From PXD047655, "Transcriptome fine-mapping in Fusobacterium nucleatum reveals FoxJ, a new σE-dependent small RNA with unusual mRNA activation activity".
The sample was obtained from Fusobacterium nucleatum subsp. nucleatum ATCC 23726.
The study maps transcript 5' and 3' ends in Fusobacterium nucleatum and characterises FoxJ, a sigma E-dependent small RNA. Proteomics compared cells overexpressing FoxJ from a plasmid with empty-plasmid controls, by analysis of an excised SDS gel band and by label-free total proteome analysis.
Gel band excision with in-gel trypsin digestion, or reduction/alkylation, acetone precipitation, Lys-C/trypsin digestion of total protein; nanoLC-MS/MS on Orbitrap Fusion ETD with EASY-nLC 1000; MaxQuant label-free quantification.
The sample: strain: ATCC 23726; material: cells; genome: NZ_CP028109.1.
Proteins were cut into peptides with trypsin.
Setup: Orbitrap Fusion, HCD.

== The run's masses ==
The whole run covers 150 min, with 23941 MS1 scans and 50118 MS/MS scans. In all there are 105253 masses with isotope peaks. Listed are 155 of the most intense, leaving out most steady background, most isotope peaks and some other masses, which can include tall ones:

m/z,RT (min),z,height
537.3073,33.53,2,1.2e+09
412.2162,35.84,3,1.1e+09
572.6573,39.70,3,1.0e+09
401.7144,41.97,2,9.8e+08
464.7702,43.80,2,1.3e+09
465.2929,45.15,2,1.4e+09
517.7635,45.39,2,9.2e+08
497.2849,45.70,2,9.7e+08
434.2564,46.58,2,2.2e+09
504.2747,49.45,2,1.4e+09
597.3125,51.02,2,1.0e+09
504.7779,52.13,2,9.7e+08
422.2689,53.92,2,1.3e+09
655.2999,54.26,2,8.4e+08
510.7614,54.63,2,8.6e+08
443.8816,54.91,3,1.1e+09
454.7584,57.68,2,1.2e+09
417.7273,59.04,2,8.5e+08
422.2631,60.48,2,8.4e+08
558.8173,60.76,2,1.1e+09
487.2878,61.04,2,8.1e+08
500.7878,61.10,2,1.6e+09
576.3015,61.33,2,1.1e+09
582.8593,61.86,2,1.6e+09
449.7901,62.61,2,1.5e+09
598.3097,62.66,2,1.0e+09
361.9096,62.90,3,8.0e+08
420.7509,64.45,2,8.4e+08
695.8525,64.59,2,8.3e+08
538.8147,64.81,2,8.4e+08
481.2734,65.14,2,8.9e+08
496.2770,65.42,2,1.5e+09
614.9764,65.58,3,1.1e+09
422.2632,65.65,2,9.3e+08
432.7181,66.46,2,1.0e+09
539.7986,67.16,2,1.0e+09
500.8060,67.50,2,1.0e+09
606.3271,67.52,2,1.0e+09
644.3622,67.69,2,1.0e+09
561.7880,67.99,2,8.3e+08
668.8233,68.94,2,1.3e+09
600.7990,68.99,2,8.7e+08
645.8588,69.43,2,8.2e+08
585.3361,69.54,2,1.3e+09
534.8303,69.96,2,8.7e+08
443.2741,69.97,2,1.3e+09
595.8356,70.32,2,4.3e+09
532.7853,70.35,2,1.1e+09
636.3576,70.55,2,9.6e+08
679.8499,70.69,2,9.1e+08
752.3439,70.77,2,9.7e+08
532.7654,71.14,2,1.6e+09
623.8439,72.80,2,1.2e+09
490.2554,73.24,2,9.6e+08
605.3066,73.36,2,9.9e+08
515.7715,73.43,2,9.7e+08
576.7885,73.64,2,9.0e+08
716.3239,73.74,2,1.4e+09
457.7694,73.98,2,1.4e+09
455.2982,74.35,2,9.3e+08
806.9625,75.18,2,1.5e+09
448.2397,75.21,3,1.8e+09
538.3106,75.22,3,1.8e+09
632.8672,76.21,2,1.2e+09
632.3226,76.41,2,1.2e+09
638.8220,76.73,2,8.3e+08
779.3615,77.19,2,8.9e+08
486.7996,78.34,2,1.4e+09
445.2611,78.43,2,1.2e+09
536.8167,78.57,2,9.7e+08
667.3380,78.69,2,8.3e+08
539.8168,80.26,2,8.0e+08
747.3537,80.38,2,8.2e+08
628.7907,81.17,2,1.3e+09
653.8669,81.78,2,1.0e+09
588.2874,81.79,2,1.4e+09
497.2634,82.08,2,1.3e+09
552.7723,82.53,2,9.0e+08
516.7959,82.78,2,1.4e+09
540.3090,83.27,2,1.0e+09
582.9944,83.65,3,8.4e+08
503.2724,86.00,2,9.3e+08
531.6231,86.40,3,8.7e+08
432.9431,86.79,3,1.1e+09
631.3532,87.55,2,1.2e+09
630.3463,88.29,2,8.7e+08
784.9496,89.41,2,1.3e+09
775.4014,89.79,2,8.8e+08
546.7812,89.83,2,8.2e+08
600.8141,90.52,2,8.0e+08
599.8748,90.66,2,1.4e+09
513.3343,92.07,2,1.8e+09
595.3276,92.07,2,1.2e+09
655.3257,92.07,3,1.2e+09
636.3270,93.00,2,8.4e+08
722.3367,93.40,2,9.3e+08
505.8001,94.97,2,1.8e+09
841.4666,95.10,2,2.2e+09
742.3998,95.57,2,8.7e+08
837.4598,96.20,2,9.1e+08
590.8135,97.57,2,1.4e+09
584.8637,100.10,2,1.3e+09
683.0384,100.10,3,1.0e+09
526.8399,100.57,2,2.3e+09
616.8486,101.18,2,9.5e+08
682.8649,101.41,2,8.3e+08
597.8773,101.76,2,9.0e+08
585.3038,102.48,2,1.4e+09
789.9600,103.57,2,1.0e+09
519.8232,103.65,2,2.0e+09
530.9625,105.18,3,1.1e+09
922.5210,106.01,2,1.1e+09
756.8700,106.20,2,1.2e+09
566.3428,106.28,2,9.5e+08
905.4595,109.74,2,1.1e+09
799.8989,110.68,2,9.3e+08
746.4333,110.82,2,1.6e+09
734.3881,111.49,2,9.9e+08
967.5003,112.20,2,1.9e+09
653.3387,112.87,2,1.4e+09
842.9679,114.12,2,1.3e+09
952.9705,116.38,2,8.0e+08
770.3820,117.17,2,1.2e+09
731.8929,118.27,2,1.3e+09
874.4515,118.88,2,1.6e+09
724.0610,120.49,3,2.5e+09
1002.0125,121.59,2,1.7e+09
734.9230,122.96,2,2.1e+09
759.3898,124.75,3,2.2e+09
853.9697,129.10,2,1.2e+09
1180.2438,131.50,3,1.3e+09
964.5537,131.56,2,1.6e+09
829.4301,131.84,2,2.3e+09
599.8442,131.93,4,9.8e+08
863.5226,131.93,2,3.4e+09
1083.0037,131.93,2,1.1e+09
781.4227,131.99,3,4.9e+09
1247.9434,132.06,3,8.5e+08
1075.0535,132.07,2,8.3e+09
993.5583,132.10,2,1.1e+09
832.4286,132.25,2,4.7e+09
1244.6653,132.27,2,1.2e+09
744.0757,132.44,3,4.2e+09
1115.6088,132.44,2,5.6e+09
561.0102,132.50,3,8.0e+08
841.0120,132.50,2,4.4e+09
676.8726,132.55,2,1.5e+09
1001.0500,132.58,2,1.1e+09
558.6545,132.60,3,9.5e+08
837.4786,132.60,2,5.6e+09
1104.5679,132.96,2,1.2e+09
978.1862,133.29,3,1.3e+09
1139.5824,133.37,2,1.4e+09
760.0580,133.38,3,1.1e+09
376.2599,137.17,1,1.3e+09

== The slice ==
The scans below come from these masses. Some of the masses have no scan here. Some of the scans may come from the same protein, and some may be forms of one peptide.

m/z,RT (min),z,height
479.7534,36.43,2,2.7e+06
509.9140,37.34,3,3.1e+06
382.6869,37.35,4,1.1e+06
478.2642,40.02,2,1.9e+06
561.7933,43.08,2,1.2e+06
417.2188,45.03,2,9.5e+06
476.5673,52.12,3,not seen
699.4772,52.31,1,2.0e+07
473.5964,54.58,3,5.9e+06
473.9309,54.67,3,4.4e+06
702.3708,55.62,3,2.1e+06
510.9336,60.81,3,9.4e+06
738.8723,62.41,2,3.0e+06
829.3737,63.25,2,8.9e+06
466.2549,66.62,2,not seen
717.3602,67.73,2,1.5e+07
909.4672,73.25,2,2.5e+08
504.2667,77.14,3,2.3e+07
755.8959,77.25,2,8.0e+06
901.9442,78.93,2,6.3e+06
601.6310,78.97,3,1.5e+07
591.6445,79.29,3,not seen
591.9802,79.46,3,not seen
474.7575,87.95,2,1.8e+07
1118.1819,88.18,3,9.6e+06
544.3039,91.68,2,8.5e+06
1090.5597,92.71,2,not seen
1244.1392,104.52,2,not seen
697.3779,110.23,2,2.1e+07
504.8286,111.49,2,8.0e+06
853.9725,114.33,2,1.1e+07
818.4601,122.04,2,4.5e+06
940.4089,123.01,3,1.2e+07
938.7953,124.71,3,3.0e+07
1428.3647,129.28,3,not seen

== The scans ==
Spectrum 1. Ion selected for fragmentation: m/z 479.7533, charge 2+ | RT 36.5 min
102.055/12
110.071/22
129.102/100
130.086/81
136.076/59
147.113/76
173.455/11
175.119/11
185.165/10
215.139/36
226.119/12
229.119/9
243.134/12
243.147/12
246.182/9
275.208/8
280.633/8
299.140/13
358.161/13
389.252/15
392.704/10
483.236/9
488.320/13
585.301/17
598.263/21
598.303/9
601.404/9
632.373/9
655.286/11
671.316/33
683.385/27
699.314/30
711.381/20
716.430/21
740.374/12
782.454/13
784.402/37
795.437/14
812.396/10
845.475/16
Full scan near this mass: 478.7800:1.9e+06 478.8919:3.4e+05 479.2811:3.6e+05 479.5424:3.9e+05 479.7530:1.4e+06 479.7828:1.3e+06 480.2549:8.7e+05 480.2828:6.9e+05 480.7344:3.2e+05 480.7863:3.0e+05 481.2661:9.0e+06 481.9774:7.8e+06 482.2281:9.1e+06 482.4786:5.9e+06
Peptide candidates:
* YYRDTLK (0.99)
Fragment annotation:
  129.102 y1-H2O
  130.086 y1-NH3
  147.113 y1
  136.076 Y immonium
  784.402 a6
  671.316 a5
  699.314 b5
  598.263 b4
  795.437 y6
  299.140 a2
  812.396 b6
  632.373 y5
  483.236 b3

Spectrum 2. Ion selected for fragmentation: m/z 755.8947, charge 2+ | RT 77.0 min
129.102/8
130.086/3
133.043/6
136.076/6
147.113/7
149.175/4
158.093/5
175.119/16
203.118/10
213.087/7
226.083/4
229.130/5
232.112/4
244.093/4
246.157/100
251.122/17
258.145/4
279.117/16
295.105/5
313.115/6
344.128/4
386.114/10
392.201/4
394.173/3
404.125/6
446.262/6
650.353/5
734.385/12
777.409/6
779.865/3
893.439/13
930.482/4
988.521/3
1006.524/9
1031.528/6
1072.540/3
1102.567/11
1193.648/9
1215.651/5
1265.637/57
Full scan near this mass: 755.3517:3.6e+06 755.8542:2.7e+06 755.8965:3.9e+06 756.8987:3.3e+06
Peptide candidates:
* FMIATGRPYLDAR (0.90)
Fragment annotation:
  246.157 y2
  1265.637 b11
  251.122 a2
  279.117 b2
  175.119 y1
  734.385 y6
  1102.567 y10-NH3
  1031.528 y9-NH3
  136.076 Y immonium
  777.409 b7
  1215.651 y11-NH3
  229.130 y2-NH3
  158.093 y1-NH3
  392.201 b3
  930.482 y8-NH3

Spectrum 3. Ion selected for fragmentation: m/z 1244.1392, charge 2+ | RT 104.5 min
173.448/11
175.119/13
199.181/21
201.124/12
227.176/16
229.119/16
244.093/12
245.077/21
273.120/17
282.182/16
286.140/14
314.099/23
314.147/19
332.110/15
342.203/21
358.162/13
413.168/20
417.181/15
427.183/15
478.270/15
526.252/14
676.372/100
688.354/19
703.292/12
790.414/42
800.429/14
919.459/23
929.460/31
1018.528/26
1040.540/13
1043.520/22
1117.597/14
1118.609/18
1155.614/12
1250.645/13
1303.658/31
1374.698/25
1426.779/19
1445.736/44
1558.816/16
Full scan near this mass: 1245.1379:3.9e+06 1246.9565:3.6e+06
Peptide candidates:
* ILDESVSNAIAAGEVVENPTSMIK (0.99)
Fragment annotation:
  676.372 y6
  1445.736 y14
  790.414 y7
  929.460 b9
  1303.658 y12
  1018.528 y9
  1374.698 y13
  314.099 DES-H2O internal
  919.459 y8
  342.203 b3
  199.181 a2
  245.077 DE internal
  1118.609 y10 13C
  273.120 SNA internal
  229.119 LD internal
  227.176 b2
  1558.816 y15
  332.110 DES internal
  478.270 y4
  417.181 PTSM internal
  286.140 GEV internal
  1117.597 y10
  358.162 LDE internal
  244.093 EN internal
  201.124 LD-CO internal

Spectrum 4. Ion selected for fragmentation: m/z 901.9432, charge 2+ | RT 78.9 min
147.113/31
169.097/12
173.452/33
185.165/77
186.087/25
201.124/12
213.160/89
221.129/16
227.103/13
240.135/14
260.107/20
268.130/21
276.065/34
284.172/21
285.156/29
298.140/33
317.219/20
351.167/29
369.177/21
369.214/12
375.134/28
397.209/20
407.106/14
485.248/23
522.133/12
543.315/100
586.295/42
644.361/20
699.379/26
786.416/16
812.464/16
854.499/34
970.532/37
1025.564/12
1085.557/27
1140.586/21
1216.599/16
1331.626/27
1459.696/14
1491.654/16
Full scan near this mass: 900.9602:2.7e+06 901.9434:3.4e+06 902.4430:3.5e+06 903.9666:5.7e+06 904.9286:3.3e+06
Peptide candidates:
* LVVC(cam)DMDGTLLTSNHK (0.99)
Fragment annotation:
  213.160 b2
  185.165 a2
  586.295 y5
  970.532 y9
  276.065 C(cam)D internal
  147.113 y1
  375.134 VC(cam)D internal
  1331.626 y12
  1085.557 y10
  699.379 y6
  485.248 y4
  284.172 y2
  260.107 VC(cam) internal
  1216.599 y11
  812.464 y7
  1491.654 y13
  407.106 C(cam)DM internal
  522.133 C(cam)DMD internal

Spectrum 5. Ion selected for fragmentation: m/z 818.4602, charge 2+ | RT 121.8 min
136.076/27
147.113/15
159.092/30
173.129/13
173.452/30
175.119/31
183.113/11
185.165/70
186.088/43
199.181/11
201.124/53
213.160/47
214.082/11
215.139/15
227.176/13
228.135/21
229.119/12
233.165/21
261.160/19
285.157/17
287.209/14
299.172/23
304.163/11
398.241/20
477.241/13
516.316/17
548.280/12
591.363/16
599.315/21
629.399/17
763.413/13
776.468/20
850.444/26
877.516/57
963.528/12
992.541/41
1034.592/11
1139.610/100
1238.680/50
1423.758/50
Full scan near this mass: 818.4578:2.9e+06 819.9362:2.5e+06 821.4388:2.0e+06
Peptide candidates:
* VIGQVFDTFILVER (0.99)
Fragment annotation:
  1139.610 y9
  185.165 a2
  877.516 y7
  201.124 VE-CO internal
  1238.680 y10
  1423.758 y12
  213.160 b2
  186.088 GQ internal
  992.541 y8
  175.119 y1
  299.172 IGQ internal
  233.165 FI-CO internal
  228.135 QV internal
  776.468 y6
  398.241 b4
  261.160 FI internal
  285.157 GQV internal
  629.399 y5
  516.316 y4
  227.176 IL internal
  229.119 VE internal
  199.181 IL-CO internal
  304.163 y2

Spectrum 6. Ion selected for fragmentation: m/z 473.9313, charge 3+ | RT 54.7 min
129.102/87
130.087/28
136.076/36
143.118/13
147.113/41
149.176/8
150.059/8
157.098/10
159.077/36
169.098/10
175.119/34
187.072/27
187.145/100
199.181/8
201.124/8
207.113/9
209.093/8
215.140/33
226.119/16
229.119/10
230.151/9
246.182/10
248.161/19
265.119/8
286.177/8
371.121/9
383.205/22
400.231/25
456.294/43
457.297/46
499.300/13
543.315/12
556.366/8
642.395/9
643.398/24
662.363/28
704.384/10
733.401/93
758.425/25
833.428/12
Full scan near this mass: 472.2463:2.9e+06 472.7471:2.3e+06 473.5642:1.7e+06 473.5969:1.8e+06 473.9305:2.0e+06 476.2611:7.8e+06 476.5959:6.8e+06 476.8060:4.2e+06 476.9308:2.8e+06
Peptide candidates:
* DKLTKEELDSIK via the M+1 peak (0.80)
* another sequence or form (0.20)
Fragment annotation:
  129.102 y1-H2O
  147.113 y1
  130.087 y1-NH3
  226.119 b2-H2O
  833.428 y7
  704.384 y6

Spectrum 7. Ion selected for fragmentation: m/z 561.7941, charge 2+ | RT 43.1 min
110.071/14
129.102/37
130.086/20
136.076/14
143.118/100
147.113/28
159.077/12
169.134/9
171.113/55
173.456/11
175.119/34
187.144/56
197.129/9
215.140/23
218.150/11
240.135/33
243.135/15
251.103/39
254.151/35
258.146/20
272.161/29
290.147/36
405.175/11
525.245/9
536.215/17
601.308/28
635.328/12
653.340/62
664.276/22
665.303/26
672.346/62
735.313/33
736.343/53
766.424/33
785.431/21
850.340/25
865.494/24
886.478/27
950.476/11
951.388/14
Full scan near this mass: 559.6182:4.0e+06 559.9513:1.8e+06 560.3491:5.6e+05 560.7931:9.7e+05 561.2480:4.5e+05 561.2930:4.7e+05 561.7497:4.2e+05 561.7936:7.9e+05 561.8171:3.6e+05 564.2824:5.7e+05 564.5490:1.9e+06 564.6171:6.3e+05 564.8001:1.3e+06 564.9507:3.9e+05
Peptide candidates:
* DYNNIKVEK (0.60)
* another sequence or form (0.40)
Fragment annotation:
  251.103 a2
  129.102 y1-H2O
  147.113 y1
  258.146 y2-H2O
  130.086 y1-NH3
  136.076 Y immonium
Probably co-isolated: GLTDAQMDDR, 2+, precursor 561.25. Ions: b2 171.113, y1 175.119, b3 272.161, y2 290.147, y3 405.175, y4 536.215, y5 664.276, y6 735.313, y7 850.340, y8 951.388

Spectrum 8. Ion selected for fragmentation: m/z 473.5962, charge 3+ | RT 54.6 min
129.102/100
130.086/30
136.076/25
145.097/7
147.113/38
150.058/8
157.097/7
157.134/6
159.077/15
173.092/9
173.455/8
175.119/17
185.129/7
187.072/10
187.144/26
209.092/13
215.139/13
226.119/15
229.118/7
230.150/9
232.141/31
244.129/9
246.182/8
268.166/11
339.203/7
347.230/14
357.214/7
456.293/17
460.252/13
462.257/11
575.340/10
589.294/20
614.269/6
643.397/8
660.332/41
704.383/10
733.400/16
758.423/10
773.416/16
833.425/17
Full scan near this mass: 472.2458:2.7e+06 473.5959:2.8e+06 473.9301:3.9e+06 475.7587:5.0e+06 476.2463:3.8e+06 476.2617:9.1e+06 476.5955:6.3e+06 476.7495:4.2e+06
Peptide candidates:
* DKLTKEELDSIK (0.99)
Fragment annotation:
  129.102 y1-H2O
  147.113 y1
  130.086 y1-NH3
  833.425 y7
  226.119 b2-H2O
  347.230 y3
  462.257 y4
  704.383 y6
  575.340 y5
  244.129 b2
  357.214 b3
  339.203 b3-H2O
Probably co-isolated: ATLAEIDGR, 2+, precursor 473.25. Ions: b2 173.092, y1 175.119, y2 232.141, y4 460.252, y5 589.294, y6 660.332, y7 773.416

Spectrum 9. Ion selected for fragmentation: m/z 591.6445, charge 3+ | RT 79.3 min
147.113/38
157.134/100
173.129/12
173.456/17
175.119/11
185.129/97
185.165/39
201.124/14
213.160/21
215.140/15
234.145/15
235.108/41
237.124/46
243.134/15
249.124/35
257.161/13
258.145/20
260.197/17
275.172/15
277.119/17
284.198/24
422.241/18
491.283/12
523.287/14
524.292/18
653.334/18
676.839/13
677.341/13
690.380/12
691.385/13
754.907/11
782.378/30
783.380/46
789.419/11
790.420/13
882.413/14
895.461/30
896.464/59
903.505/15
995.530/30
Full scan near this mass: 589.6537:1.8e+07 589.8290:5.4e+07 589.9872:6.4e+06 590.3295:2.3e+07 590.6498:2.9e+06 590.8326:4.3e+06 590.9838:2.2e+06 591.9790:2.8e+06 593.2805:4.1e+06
Peptide candidates:
* TYGFRGEALSSIASVSK (0.90)
Fragment annotation:
  237.124 a2
  147.113 y1
  234.145 y2
  882.413 b8
  677.341 b13^2+
  491.283 y5
  754.907 y15^2+

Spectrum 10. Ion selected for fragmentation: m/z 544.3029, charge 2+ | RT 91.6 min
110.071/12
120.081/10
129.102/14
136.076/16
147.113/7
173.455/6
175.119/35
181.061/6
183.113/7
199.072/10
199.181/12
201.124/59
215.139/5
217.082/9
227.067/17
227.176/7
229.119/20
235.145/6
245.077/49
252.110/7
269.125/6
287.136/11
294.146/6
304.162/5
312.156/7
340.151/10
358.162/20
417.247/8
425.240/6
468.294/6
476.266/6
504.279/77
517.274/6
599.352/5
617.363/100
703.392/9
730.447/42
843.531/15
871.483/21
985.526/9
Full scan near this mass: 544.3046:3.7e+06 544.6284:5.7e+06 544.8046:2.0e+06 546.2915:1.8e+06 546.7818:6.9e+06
Peptide candidates:
* EDLLLSIER (0.99)
Fragment annotation:
  617.363 y5
  504.279 y4
  201.124 LS internal
  245.077 b2
  730.447 y6
  175.119 y1
  358.162 b3
  229.119 DL internal
  227.067 b2-H2O
  843.531 y7
  199.181 LL-CO internal
  287.136 y2-NH3
  340.151 b3-H2O
  217.082 a2
  417.247 y3
  183.113 LS-H2O internal
  227.176 LL internal
  599.352 y5-H2O
  304.162 y2

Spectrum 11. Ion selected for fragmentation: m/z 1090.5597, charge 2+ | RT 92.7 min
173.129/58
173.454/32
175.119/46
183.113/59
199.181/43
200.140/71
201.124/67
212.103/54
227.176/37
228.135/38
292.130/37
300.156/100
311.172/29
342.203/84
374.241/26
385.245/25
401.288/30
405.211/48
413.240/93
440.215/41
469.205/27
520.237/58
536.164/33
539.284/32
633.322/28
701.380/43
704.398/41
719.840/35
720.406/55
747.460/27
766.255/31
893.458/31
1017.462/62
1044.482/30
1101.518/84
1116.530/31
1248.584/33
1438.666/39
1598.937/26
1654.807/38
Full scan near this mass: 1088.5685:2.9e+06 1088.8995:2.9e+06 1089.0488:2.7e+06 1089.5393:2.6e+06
Peptide candidates:
* LIDALPNVEVVGNNNEDGIGK (0.90)
Fragment annotation:
  300.156 IDA internal
  413.240 b4
  342.203 b3
  1017.462 y10
  199.181 a2
  440.215 PNVE internal
  228.135 GIG internal
  1654.807 y16
  227.176 b2
  539.284 PNVEV internal
  1116.530 y11
  311.172 PNV internal
  374.241 y4
  385.245 a4

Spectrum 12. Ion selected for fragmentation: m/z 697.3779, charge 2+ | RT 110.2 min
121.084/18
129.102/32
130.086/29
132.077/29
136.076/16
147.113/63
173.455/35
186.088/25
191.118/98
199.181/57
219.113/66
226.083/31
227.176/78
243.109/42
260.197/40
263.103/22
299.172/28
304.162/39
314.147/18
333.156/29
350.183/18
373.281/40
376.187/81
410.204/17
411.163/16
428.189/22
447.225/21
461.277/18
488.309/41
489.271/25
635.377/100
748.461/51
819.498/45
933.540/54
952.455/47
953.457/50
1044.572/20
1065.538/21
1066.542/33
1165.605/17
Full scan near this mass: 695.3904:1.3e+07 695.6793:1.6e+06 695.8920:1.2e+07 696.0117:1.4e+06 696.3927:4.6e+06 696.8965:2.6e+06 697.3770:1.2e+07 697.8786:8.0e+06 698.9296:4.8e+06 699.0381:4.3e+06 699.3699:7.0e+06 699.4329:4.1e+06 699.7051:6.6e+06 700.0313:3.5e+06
Peptide candidates:
* FANQNAIFDLIK (0.99)
Fragment annotation:
  635.377 y5
  191.118 a2
  376.187 IFD internal
  227.176 LI internal
  219.113 b2
  147.113 y1
  199.181 LI-CO internal
  933.540 y8
  748.461 y6
  819.498 y7
  243.109 NQ internal
  488.309 y4
  373.281 y3
  260.197 y2
  129.102 y1-H2O
  333.156 b3
  130.086 y1-NH3
  299.172 NAI internal
  489.271 IFDL internal
  186.088 AN internal
  428.189 ANQN internal
  263.103 FD internal
  447.225 AIFD internal
  1044.572 y9-NH3
  314.147 ANQ internal

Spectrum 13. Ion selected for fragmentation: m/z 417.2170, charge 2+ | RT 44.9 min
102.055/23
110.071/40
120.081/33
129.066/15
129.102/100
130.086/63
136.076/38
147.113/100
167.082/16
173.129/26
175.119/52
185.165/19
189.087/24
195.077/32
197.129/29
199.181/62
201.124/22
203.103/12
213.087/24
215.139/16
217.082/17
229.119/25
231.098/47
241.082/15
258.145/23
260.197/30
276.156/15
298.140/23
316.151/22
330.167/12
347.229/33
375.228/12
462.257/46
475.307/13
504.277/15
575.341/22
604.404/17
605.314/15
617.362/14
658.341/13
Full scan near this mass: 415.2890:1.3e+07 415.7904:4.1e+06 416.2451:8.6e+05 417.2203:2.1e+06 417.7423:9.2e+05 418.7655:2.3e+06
Relative to scan 8, the neutral mass is about 585.35 Da lighter. The peaks in common include that scan's y1, y3, y4 and y5.
Peptide candidates:
* EELDSIK (0.99)
Fragment annotation:
  129.102 y1-H2O
  147.113 y1
  130.086 y1-NH3
  231.098 a2
  462.257 y4
  347.229 y3
  260.197 y2
  102.055 a1
  298.140 LDS-H2O internal
  316.151 LDS internal
  575.341 y5
  241.082 b2-H2O

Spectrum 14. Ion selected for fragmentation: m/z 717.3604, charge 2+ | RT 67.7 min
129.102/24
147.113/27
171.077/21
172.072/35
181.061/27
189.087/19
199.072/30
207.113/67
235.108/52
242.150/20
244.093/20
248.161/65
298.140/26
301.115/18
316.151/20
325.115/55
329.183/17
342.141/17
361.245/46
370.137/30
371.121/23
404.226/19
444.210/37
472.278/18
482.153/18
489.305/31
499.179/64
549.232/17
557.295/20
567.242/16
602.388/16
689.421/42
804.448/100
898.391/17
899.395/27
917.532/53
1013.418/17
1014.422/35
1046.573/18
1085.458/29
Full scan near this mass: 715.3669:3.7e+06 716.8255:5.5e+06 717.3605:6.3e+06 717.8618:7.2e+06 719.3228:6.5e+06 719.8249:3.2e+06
Peptide candidates:
* ESGNEIDSLQITK (0.99)
Fragment annotation:
  804.448 y7
  248.161 y2
  499.179 b5-H2O
  917.532 y8
  361.245 y3
  689.421 y6
  444.210 DSLQ internal
  172.072 GN internal
  489.305 y4
  199.072 b2-H2O
  370.137 b4-H2O
  147.113 y1
  298.140 IDS-H2O internal
  129.102 y1-H2O
  371.121 b4-NH3
  316.151 IDS internal
  244.093 NE internal
  242.150 LQ internal
  189.087 a2
  472.278 y4-NH3
  1046.573 y9
  301.115 GNE internal
  329.183 SLQ internal
  602.388 y5

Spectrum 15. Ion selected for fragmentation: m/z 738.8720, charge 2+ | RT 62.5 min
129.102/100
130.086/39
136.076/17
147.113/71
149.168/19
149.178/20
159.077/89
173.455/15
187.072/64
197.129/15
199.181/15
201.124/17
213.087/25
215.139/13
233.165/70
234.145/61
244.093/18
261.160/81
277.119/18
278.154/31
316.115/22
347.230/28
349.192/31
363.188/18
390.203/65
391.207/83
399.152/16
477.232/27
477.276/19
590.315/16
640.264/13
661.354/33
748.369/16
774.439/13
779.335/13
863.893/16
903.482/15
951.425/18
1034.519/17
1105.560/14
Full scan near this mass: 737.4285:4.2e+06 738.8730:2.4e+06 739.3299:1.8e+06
Peptide candidates:
* KNEAMEIALNSEK (0.99)
Fragment annotation:
  129.102 y1-H2O
  147.113 y1
  130.086 y1-NH3
  661.354 y6
  477.232 y4
  363.188 y3
  1034.519 y9
  590.315 y5
  903.482 y8
  1105.560 y10
  774.439 y7

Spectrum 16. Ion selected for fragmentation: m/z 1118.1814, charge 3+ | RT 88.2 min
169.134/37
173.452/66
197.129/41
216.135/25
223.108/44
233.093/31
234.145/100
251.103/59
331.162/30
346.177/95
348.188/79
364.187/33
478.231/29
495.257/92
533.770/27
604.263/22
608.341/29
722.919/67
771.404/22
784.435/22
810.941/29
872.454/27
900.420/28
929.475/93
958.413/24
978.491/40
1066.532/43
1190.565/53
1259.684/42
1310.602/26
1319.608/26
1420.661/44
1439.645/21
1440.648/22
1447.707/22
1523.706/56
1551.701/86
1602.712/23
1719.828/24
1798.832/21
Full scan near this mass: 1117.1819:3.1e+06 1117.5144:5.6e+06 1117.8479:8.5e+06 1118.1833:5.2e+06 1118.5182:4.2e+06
Peptide candidates: unidentified
Several fragments fit a peptide of similar m/z: YSLVEETRPDETMPVYEDEHGTYIFNSK, 3+, precursor 1117.18. Ions: y2 234.145, b2 251.103, y3 348.188, b3 364.187, y4 495.257, y5 608.341, y6 771.404, y7 872.454, y8 929.475, b8 978.491, y9 1066.532, b10 1190.565, y11 1310.602, b11 1319.608, b12 1420.661, y12 1439.645, b13 1551.701, y13 1602.712, y15 1798.832

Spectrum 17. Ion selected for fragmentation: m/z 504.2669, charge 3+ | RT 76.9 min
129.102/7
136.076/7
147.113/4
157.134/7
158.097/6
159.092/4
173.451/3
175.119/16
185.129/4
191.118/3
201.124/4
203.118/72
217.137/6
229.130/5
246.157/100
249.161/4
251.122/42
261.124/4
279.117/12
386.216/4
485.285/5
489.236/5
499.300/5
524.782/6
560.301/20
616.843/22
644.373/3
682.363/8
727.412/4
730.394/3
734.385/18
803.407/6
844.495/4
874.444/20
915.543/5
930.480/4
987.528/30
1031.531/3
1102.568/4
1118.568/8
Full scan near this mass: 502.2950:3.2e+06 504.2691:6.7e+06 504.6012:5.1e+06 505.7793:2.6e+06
Same neutral mass as scan 2, at another charge and at about the same time. Recurring here: scan 2's b2, y1, y2 and y6.
Peptide candidates:
* FMIATGRPYLDAR (0.99)
Fragment annotation:
  246.157 y2
  251.122 a2
  616.843 y11^2+
  560.301 y10^2+
  734.385 y6
  175.119 y1
  279.117 b2
  682.363 y12^2+
  136.076 Y immonium
  157.134 IA-CO internal
  524.782 y9^2+
  229.130 y2-NH3
  489.236 PYLD internal
  930.480 y8-NH3
  185.129 IA internal
  1102.568 y10-NH3
  386.216 ATGR internal
  261.124 PY internal
  1031.531 y9-NH3

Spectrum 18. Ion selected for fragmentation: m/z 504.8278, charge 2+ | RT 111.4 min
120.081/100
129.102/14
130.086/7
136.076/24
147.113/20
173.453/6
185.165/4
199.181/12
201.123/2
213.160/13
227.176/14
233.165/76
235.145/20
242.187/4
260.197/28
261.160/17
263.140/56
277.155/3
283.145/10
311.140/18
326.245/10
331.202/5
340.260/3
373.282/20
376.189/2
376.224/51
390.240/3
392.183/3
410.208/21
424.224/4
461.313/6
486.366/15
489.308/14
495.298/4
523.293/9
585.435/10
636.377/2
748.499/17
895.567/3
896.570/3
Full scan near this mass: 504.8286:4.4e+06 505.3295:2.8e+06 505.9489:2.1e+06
Peptide candidates:
* LFYVIILK (0.99)
Fragment annotation:
  120.081 F immonium
  233.165 a2
  263.140 YV internal
  376.224 YVI internal
  260.197 y2
  136.076 Y immonium
  410.208 FYV internal
  235.145 YV-CO internal
  147.113 y1
  373.282 y3
  311.140 FY internal
  748.499 y6
  261.160 b2
  486.366 y4
  129.102 y1-H2O
  489.308 YVII internal
  227.176 II internal
  213.160 VI internal
  199.181 II-CO internal
  283.145 FY-CO internal
  585.435 y5
  326.245 VII internal
  523.293 b4
  130.086 y1-NH3
  424.224 b3
  495.298 a4
  242.187 y2-H2O
  185.165 VI-CO internal
  896.570 y7 13C
  895.567 y7
  340.260 IIL internal
  636.377 b5

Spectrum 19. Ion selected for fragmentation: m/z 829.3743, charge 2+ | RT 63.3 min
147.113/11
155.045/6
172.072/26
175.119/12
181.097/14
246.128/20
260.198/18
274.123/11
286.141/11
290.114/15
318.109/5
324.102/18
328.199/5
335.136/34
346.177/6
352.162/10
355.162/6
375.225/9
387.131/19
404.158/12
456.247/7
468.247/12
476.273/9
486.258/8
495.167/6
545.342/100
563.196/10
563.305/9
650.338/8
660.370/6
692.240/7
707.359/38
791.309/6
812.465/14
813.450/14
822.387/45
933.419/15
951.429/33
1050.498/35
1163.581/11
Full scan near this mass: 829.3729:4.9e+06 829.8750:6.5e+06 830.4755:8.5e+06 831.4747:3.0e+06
Peptide candidates:
* GNYC(cam)IVEN(deam)GSSTDLK (0.99)
Fragment annotation:
  822.387 y8
  707.359 y7
  1050.498 y10
  335.136 b3
  951.429 y9
  172.072 b2
  246.128 C(cam)I-CO internal
  260.198 y2
  324.102 YC(cam) internal
  933.419 y9-H2O
  1163.581 y11
  147.113 y1
  274.123 C(cam)I internal
  476.273 y4
  375.225 y3
  563.305 y5
  650.338 y6
  495.167 b4
  155.045 b2-NH3
  318.109 b3-NH3

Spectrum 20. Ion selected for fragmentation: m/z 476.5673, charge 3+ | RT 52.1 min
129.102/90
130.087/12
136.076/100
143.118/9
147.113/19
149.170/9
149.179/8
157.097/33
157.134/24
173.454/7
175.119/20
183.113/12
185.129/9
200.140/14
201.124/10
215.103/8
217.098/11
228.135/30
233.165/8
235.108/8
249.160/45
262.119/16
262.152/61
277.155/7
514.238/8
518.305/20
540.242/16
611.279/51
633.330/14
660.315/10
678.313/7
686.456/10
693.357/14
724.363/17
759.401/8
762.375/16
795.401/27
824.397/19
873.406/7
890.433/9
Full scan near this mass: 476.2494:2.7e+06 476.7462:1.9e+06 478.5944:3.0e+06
Peptide candidates:
* YIFNQEDTGRGK (0.99)
Fragment annotation:
  136.076 Y immonium
  129.102 y1-H2O
  249.160 a2
  518.305 y5
  147.113 y1
  762.375 y7
  633.330 y6
  130.087 y1-NH3
  890.433 y8
  277.155 b2
  873.406 y8-NH3
Probably co-isolated: GVAIAYDSR, 2+, precursor 476.25. Ions: b2 157.097, y1 175.119, b3 228.135, y2 262.152, y4 540.242, y5 611.279, y6 724.363, y7 795.401

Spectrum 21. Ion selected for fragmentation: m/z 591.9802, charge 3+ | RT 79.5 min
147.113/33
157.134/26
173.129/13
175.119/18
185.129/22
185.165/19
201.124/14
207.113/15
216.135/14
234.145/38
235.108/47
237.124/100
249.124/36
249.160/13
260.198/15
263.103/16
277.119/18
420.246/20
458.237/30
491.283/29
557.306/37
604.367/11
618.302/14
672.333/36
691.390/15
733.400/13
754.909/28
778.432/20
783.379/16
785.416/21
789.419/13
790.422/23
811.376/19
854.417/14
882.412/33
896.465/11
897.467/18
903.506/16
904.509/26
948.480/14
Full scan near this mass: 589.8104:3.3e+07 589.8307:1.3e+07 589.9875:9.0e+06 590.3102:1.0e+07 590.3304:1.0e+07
Peptide candidates:
* TYGFRGEALSSIASVSK via the M+1 peak (0.99)
Fragment annotation:
  237.124 a2
  234.145 y2
  882.412 b8
  147.113 y1
  491.283 y5
  754.909 y15^2+
  778.432 y8
  420.246 y4
  811.376 b7
  783.379 a7
  854.417 a8
  216.135 y2-H2O
  604.367 y6

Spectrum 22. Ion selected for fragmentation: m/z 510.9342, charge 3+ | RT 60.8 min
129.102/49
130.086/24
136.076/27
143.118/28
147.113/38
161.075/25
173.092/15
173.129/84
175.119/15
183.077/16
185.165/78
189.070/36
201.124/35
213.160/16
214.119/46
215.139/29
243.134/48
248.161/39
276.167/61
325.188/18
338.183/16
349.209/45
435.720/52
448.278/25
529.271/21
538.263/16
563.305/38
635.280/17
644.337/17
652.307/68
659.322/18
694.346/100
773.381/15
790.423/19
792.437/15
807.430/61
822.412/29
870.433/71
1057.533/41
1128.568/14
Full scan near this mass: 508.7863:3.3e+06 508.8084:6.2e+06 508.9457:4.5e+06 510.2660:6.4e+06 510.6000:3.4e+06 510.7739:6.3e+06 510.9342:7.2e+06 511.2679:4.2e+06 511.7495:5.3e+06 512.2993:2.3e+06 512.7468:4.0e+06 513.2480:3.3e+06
Peptide candidates: no confident match

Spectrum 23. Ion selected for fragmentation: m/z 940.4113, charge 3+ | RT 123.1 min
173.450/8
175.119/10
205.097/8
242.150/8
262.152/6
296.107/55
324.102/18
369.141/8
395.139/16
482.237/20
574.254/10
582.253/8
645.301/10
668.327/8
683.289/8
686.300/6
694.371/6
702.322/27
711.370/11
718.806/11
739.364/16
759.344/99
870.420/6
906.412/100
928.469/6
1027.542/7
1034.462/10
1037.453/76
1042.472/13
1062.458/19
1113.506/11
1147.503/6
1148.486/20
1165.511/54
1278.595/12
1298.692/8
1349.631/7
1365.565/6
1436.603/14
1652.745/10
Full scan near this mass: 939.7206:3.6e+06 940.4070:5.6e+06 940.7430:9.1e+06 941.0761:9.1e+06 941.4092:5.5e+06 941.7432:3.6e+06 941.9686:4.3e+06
Peptide candidates: no peptide assigned

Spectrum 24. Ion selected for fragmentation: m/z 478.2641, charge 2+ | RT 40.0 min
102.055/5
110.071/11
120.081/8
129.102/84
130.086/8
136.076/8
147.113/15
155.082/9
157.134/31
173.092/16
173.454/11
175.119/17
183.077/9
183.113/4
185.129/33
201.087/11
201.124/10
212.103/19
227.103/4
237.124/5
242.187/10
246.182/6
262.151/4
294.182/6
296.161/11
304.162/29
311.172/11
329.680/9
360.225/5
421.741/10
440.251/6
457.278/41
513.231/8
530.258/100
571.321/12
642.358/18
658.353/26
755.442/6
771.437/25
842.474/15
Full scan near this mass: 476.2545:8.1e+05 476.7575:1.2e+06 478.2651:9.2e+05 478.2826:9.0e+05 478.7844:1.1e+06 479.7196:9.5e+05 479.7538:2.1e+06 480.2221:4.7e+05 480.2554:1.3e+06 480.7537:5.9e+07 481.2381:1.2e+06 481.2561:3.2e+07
Peptide candidates:
* EALANPNVK (0.99)
Fragment annotation:
  129.102 y1-H2O
  457.278 y4
  642.358 y6
  173.092 a2
  147.113 y1
  571.321 y5
  201.087 b2
  311.172 PNV internal
  296.161 b3-H2O
  183.077 b2-H2O
  130.086 y1-NH3
  755.442 y7
  246.182 y2
  440.251 y4-NH3
  102.055 a1
  360.225 y3
Probably co-isolated: IALKPEER, 2+, precursor 478.28. Ions: y1 175.119, b2 185.129, y2 304.162, y4 530.258, y5 658.353, y6 771.437, y7 842.474

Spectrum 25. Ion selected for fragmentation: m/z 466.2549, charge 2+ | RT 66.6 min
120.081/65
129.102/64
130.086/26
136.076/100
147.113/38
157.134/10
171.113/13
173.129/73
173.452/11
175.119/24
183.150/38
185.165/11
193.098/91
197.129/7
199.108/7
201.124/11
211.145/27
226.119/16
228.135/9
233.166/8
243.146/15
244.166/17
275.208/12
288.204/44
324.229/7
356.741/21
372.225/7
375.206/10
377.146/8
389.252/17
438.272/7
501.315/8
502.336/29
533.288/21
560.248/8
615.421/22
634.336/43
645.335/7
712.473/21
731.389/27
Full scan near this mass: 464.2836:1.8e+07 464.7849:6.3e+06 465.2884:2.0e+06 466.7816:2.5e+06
Peptide candidates:
* SIPTMNLR (0.99)
Fragment annotation:
  173.129 a2
  288.204 y2
  634.336 y5
  731.389 y6
  175.119 y1
  533.288 y4
  201.124 b2

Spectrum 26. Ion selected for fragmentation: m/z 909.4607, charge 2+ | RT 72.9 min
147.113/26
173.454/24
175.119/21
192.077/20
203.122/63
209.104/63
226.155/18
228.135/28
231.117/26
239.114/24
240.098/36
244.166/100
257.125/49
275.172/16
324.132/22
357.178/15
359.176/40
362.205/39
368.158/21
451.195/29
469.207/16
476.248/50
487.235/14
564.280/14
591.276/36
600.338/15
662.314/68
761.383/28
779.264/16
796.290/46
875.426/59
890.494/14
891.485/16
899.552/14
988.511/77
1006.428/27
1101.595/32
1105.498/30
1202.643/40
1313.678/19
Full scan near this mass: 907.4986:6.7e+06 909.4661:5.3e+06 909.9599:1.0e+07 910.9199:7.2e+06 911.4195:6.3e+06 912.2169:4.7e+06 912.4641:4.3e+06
Peptide candidates:
* AHDEDNNPIVIENIPK (0.90)
Fragment annotation:
  244.166 y2
  209.104 b2
  796.290 b7
  1105.498 b10
  1006.428 b9
  147.113 y1
  324.132 b3
  226.155 y2-H2O
  779.264 b7-NH3
  600.338 y5
  357.178 IEN internal
Probably co-isolated: MVQQQTILNVADNSGAK, 2+, precursor 908.96. Ions: b2 231.117, y3 275.172, b3 359.176, y4 362.205, y5 476.248, b4 487.235, y6 591.276, y7 662.314, y8 761.383, y9 875.426, y10 988.511, y11 1101.595, y12 1202.643

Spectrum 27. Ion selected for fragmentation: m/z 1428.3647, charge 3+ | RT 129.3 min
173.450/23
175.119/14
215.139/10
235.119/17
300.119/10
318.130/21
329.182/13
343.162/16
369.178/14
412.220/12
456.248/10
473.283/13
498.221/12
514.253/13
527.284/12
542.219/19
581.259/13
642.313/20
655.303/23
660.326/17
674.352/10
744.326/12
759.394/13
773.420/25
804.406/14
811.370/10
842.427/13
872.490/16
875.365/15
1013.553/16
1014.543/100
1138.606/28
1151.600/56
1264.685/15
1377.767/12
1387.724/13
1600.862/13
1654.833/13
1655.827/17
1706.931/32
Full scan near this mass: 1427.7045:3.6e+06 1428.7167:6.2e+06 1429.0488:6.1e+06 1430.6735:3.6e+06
Peptide candidates: none found

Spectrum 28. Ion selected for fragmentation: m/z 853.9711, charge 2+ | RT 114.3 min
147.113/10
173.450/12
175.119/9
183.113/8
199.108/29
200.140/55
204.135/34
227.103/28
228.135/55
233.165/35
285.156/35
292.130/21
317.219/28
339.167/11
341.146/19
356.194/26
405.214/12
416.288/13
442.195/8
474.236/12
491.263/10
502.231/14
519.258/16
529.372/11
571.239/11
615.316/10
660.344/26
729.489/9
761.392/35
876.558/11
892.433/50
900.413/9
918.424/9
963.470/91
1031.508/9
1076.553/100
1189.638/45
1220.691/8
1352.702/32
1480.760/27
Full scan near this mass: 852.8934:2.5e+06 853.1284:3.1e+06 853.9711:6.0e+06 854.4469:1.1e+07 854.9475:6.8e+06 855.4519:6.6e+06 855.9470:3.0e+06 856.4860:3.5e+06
Peptide candidates:
* FIPENTEFSILVIGK (0.99)
Fragment annotation:
  233.165 a2
  204.135 y2
  317.219 y3
  416.288 y4
  876.558 y8
  529.372 y5
  147.113 y1
  729.489 y7
  1220.691 y11

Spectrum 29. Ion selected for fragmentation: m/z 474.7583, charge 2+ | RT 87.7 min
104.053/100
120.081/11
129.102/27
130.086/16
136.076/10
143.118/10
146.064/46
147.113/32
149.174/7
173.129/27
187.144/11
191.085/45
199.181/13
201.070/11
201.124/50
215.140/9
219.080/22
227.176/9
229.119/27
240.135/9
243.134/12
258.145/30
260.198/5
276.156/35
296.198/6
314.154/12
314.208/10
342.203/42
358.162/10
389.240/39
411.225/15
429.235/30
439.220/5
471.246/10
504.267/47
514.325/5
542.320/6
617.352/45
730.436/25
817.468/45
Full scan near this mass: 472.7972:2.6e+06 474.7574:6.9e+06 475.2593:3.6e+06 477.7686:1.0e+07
Peptide candidates:
* MSLLDLEK (0.99)
Fragment annotation:
  104.053 M immonium
  201.124 SL internal
  504.267 y4
  191.085 a2
  617.352 y5
  817.468 y7
  342.203 LLD internal
  389.240 y3
  276.156 y2
  147.113 y1
  429.235 SLLD internal
  258.145 y2-H2O
  229.119 LD internal
  173.129 SL-CO internal
  129.102 y1-H2O
  730.436 y6
  219.080 b2
  130.086 y1-NH3
  199.181 LL-CO internal
  314.154 b3-H2O
  243.134 LE internal
  201.070 b2-H2O
  471.246 LDLE internal
  358.162 DLE internal
  314.208 SLL internal
  227.176 LL internal
  215.140 LE-CO internal
  296.198 SLL-H2O internal

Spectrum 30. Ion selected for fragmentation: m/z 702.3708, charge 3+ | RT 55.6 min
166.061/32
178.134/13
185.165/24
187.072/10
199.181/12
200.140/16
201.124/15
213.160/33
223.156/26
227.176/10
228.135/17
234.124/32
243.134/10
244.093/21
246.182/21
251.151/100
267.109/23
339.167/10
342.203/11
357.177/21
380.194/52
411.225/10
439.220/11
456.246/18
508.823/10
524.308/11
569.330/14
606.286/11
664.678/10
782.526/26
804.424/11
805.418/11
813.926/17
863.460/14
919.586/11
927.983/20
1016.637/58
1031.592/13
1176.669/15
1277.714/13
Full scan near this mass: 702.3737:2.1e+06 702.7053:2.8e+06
Peptide candidates:
* LHEVGEYTC(cam)PHGRPIIVK (0.99)
Fragment annotation:
  251.151 b2
  1016.637 y9
  380.194 b3
  213.160 IV internal
  223.156 a2
  782.526 y7
  185.165 IV-CO internal
  267.109 HE internal
  246.182 y2
  927.983 y16^2+
  813.926 y14^2+
  1176.669 y10
  863.460 y15^2+
  1277.714 y11
  199.181 II-CO internal
  805.418 y14-NH3^2+
  919.586 y8
  664.678 y17^3+
  187.072 GE internal
  508.823 y9^2+
  227.176 II internal

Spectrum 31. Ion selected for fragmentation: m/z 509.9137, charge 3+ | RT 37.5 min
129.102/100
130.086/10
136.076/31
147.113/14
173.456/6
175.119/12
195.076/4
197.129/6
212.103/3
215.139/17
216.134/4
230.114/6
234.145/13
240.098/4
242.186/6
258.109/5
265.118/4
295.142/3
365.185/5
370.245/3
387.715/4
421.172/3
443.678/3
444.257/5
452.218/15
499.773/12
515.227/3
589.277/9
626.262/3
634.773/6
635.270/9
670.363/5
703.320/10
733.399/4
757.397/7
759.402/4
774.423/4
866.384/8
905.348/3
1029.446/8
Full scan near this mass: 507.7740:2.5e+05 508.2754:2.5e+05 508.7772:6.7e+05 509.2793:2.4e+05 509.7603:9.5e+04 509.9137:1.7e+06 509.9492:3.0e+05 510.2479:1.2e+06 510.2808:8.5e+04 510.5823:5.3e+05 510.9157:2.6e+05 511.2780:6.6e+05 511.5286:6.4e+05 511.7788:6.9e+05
Peptide candidates:
* LKQEYYNHSMSK (0.99)
Fragment annotation:
  129.102 y1-H2O
  136.076 Y immonium
  452.218 y4
  147.113 y1
  234.145 y2
  130.086 y1-NH3
  703.320 y6
  589.277 y5
  635.270 y10-NH3^2+
  866.384 y7
  1029.446 y8
  634.773 y10-H2O^2+
  230.114 QE-CO internal
  242.186 b2
  258.109 QE internal
  365.185 y3
  216.134 y2-H2O
  240.098 QE-H2O internal
  370.245 b3
  421.172 QEY internal
  295.142 y5^2+
  515.227 y8^2+

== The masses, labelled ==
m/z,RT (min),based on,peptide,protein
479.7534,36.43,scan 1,YYRDTLK,Cof-like hydrolase (D5RBV8)
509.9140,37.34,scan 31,LKQEYYNHSMSK,mutL
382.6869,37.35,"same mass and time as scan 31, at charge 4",LKQEYYNHSMSK,mutL
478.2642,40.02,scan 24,EALANPNVK,mutL
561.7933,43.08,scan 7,DYNNIKVEK (uncertain),"mutL, if the peptide is right"
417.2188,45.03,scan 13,EELDSIK,Lipoprotein (D5RAG6)
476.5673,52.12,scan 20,YIFNQEDTGRGK,mutL
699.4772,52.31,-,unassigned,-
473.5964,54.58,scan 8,DKLTKEELDSIK,Lipoprotein (D5RAG6)
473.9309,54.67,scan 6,DKLTKEELDSIK via the M+1 peak (uncertain),"Lipoprotein (D5RAG6), if the peptide is right"
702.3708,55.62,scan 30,LHEVGEYTC(cam)PHGRPIIVK,mutL
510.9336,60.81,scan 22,unassigned,-
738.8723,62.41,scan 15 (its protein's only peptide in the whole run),KNEAMEIALNSEK,paaK (rests on one peptide)
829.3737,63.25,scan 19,GNYC(cam)IVEN(deam)GSSTDLK,Lipoprotein (D5RAG6)
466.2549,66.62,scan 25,SIPTMNLR,mutL
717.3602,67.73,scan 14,ESGNEIDSLQITK,Lipoprotein (D5RAG6)
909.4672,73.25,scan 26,AHDEDNNPIVIENIPK,Cof-like hydrolase (D5RBV8)
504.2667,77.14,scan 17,FMIATGRPYLDAR,Cof-like hydrolase (D5RBV8)
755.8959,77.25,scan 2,FMIATGRPYLDAR,Cof-like hydrolase (D5RBV8)
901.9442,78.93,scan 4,LVVC(cam)DMDGTLLTSNHK,Cof-like hydrolase (D5RBV8)
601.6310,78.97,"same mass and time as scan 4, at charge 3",LVVC(cam)DMDGTLLTSNHK,Cof-like hydrolase (D5RBV8)
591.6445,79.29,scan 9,TYGFRGEALSSIASVSK,mutL
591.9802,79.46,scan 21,TYGFRGEALSSIASVSK via the M+1 peak,mutL
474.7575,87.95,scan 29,MSLLDLEK,mutL
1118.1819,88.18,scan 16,unassigned,-
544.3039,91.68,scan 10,EDLLLSIER,mutL
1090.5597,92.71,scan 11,LIDALPNVEVVGNNNEDGIGK,Cof-like hydrolase (D5RBV8)
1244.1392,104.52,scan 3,ILDESVSNAIAAGEVVENPTSMIK,mutL
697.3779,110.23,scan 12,FANQNAIFDLIK,mutL
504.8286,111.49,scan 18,LFYVIILK,Lipoprotein (D5RAG6)
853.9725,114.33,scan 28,FIPENTEFSILVIGK,Lipoprotein (D5RAG6)
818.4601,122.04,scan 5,VIGQVFDTFILVER,mutL
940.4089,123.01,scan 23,unassigned,-
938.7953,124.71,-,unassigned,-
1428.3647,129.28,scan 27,unassigned,-

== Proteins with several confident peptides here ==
- Scans 1, 2, 4, 11, 17 and 26: 5 peptides of Cof-like hydrolase (HMPREF0397_0693, D5RBV8). These scans cover residues 5-20, 39-58, 71-86 and 237-257 of its 267 residues.
- Scans 3, 5, 9, 10, 12, 20, 21, 24, 25, 29, 30 and 31: 11 peptides of DNA mismatch repair protein MutL (mutL, D5RD84). These scans cover residues 6-29, 66-74, 91-107, 177-185, 298-309, 430-441, 456-469, 490-501, 546-553 and 607-632 of its 637 residues. Scan 7 may belong here too.
- Scans 8, 13, 14, 18, 19 and 28: 6 peptides of Lipoprotein (HMPREF0397_0201, D5RAG6). These scans cover residues 50-62, 72-83, 98-127 and 147-154 of its 206 residues. Scan 6 may belong here too.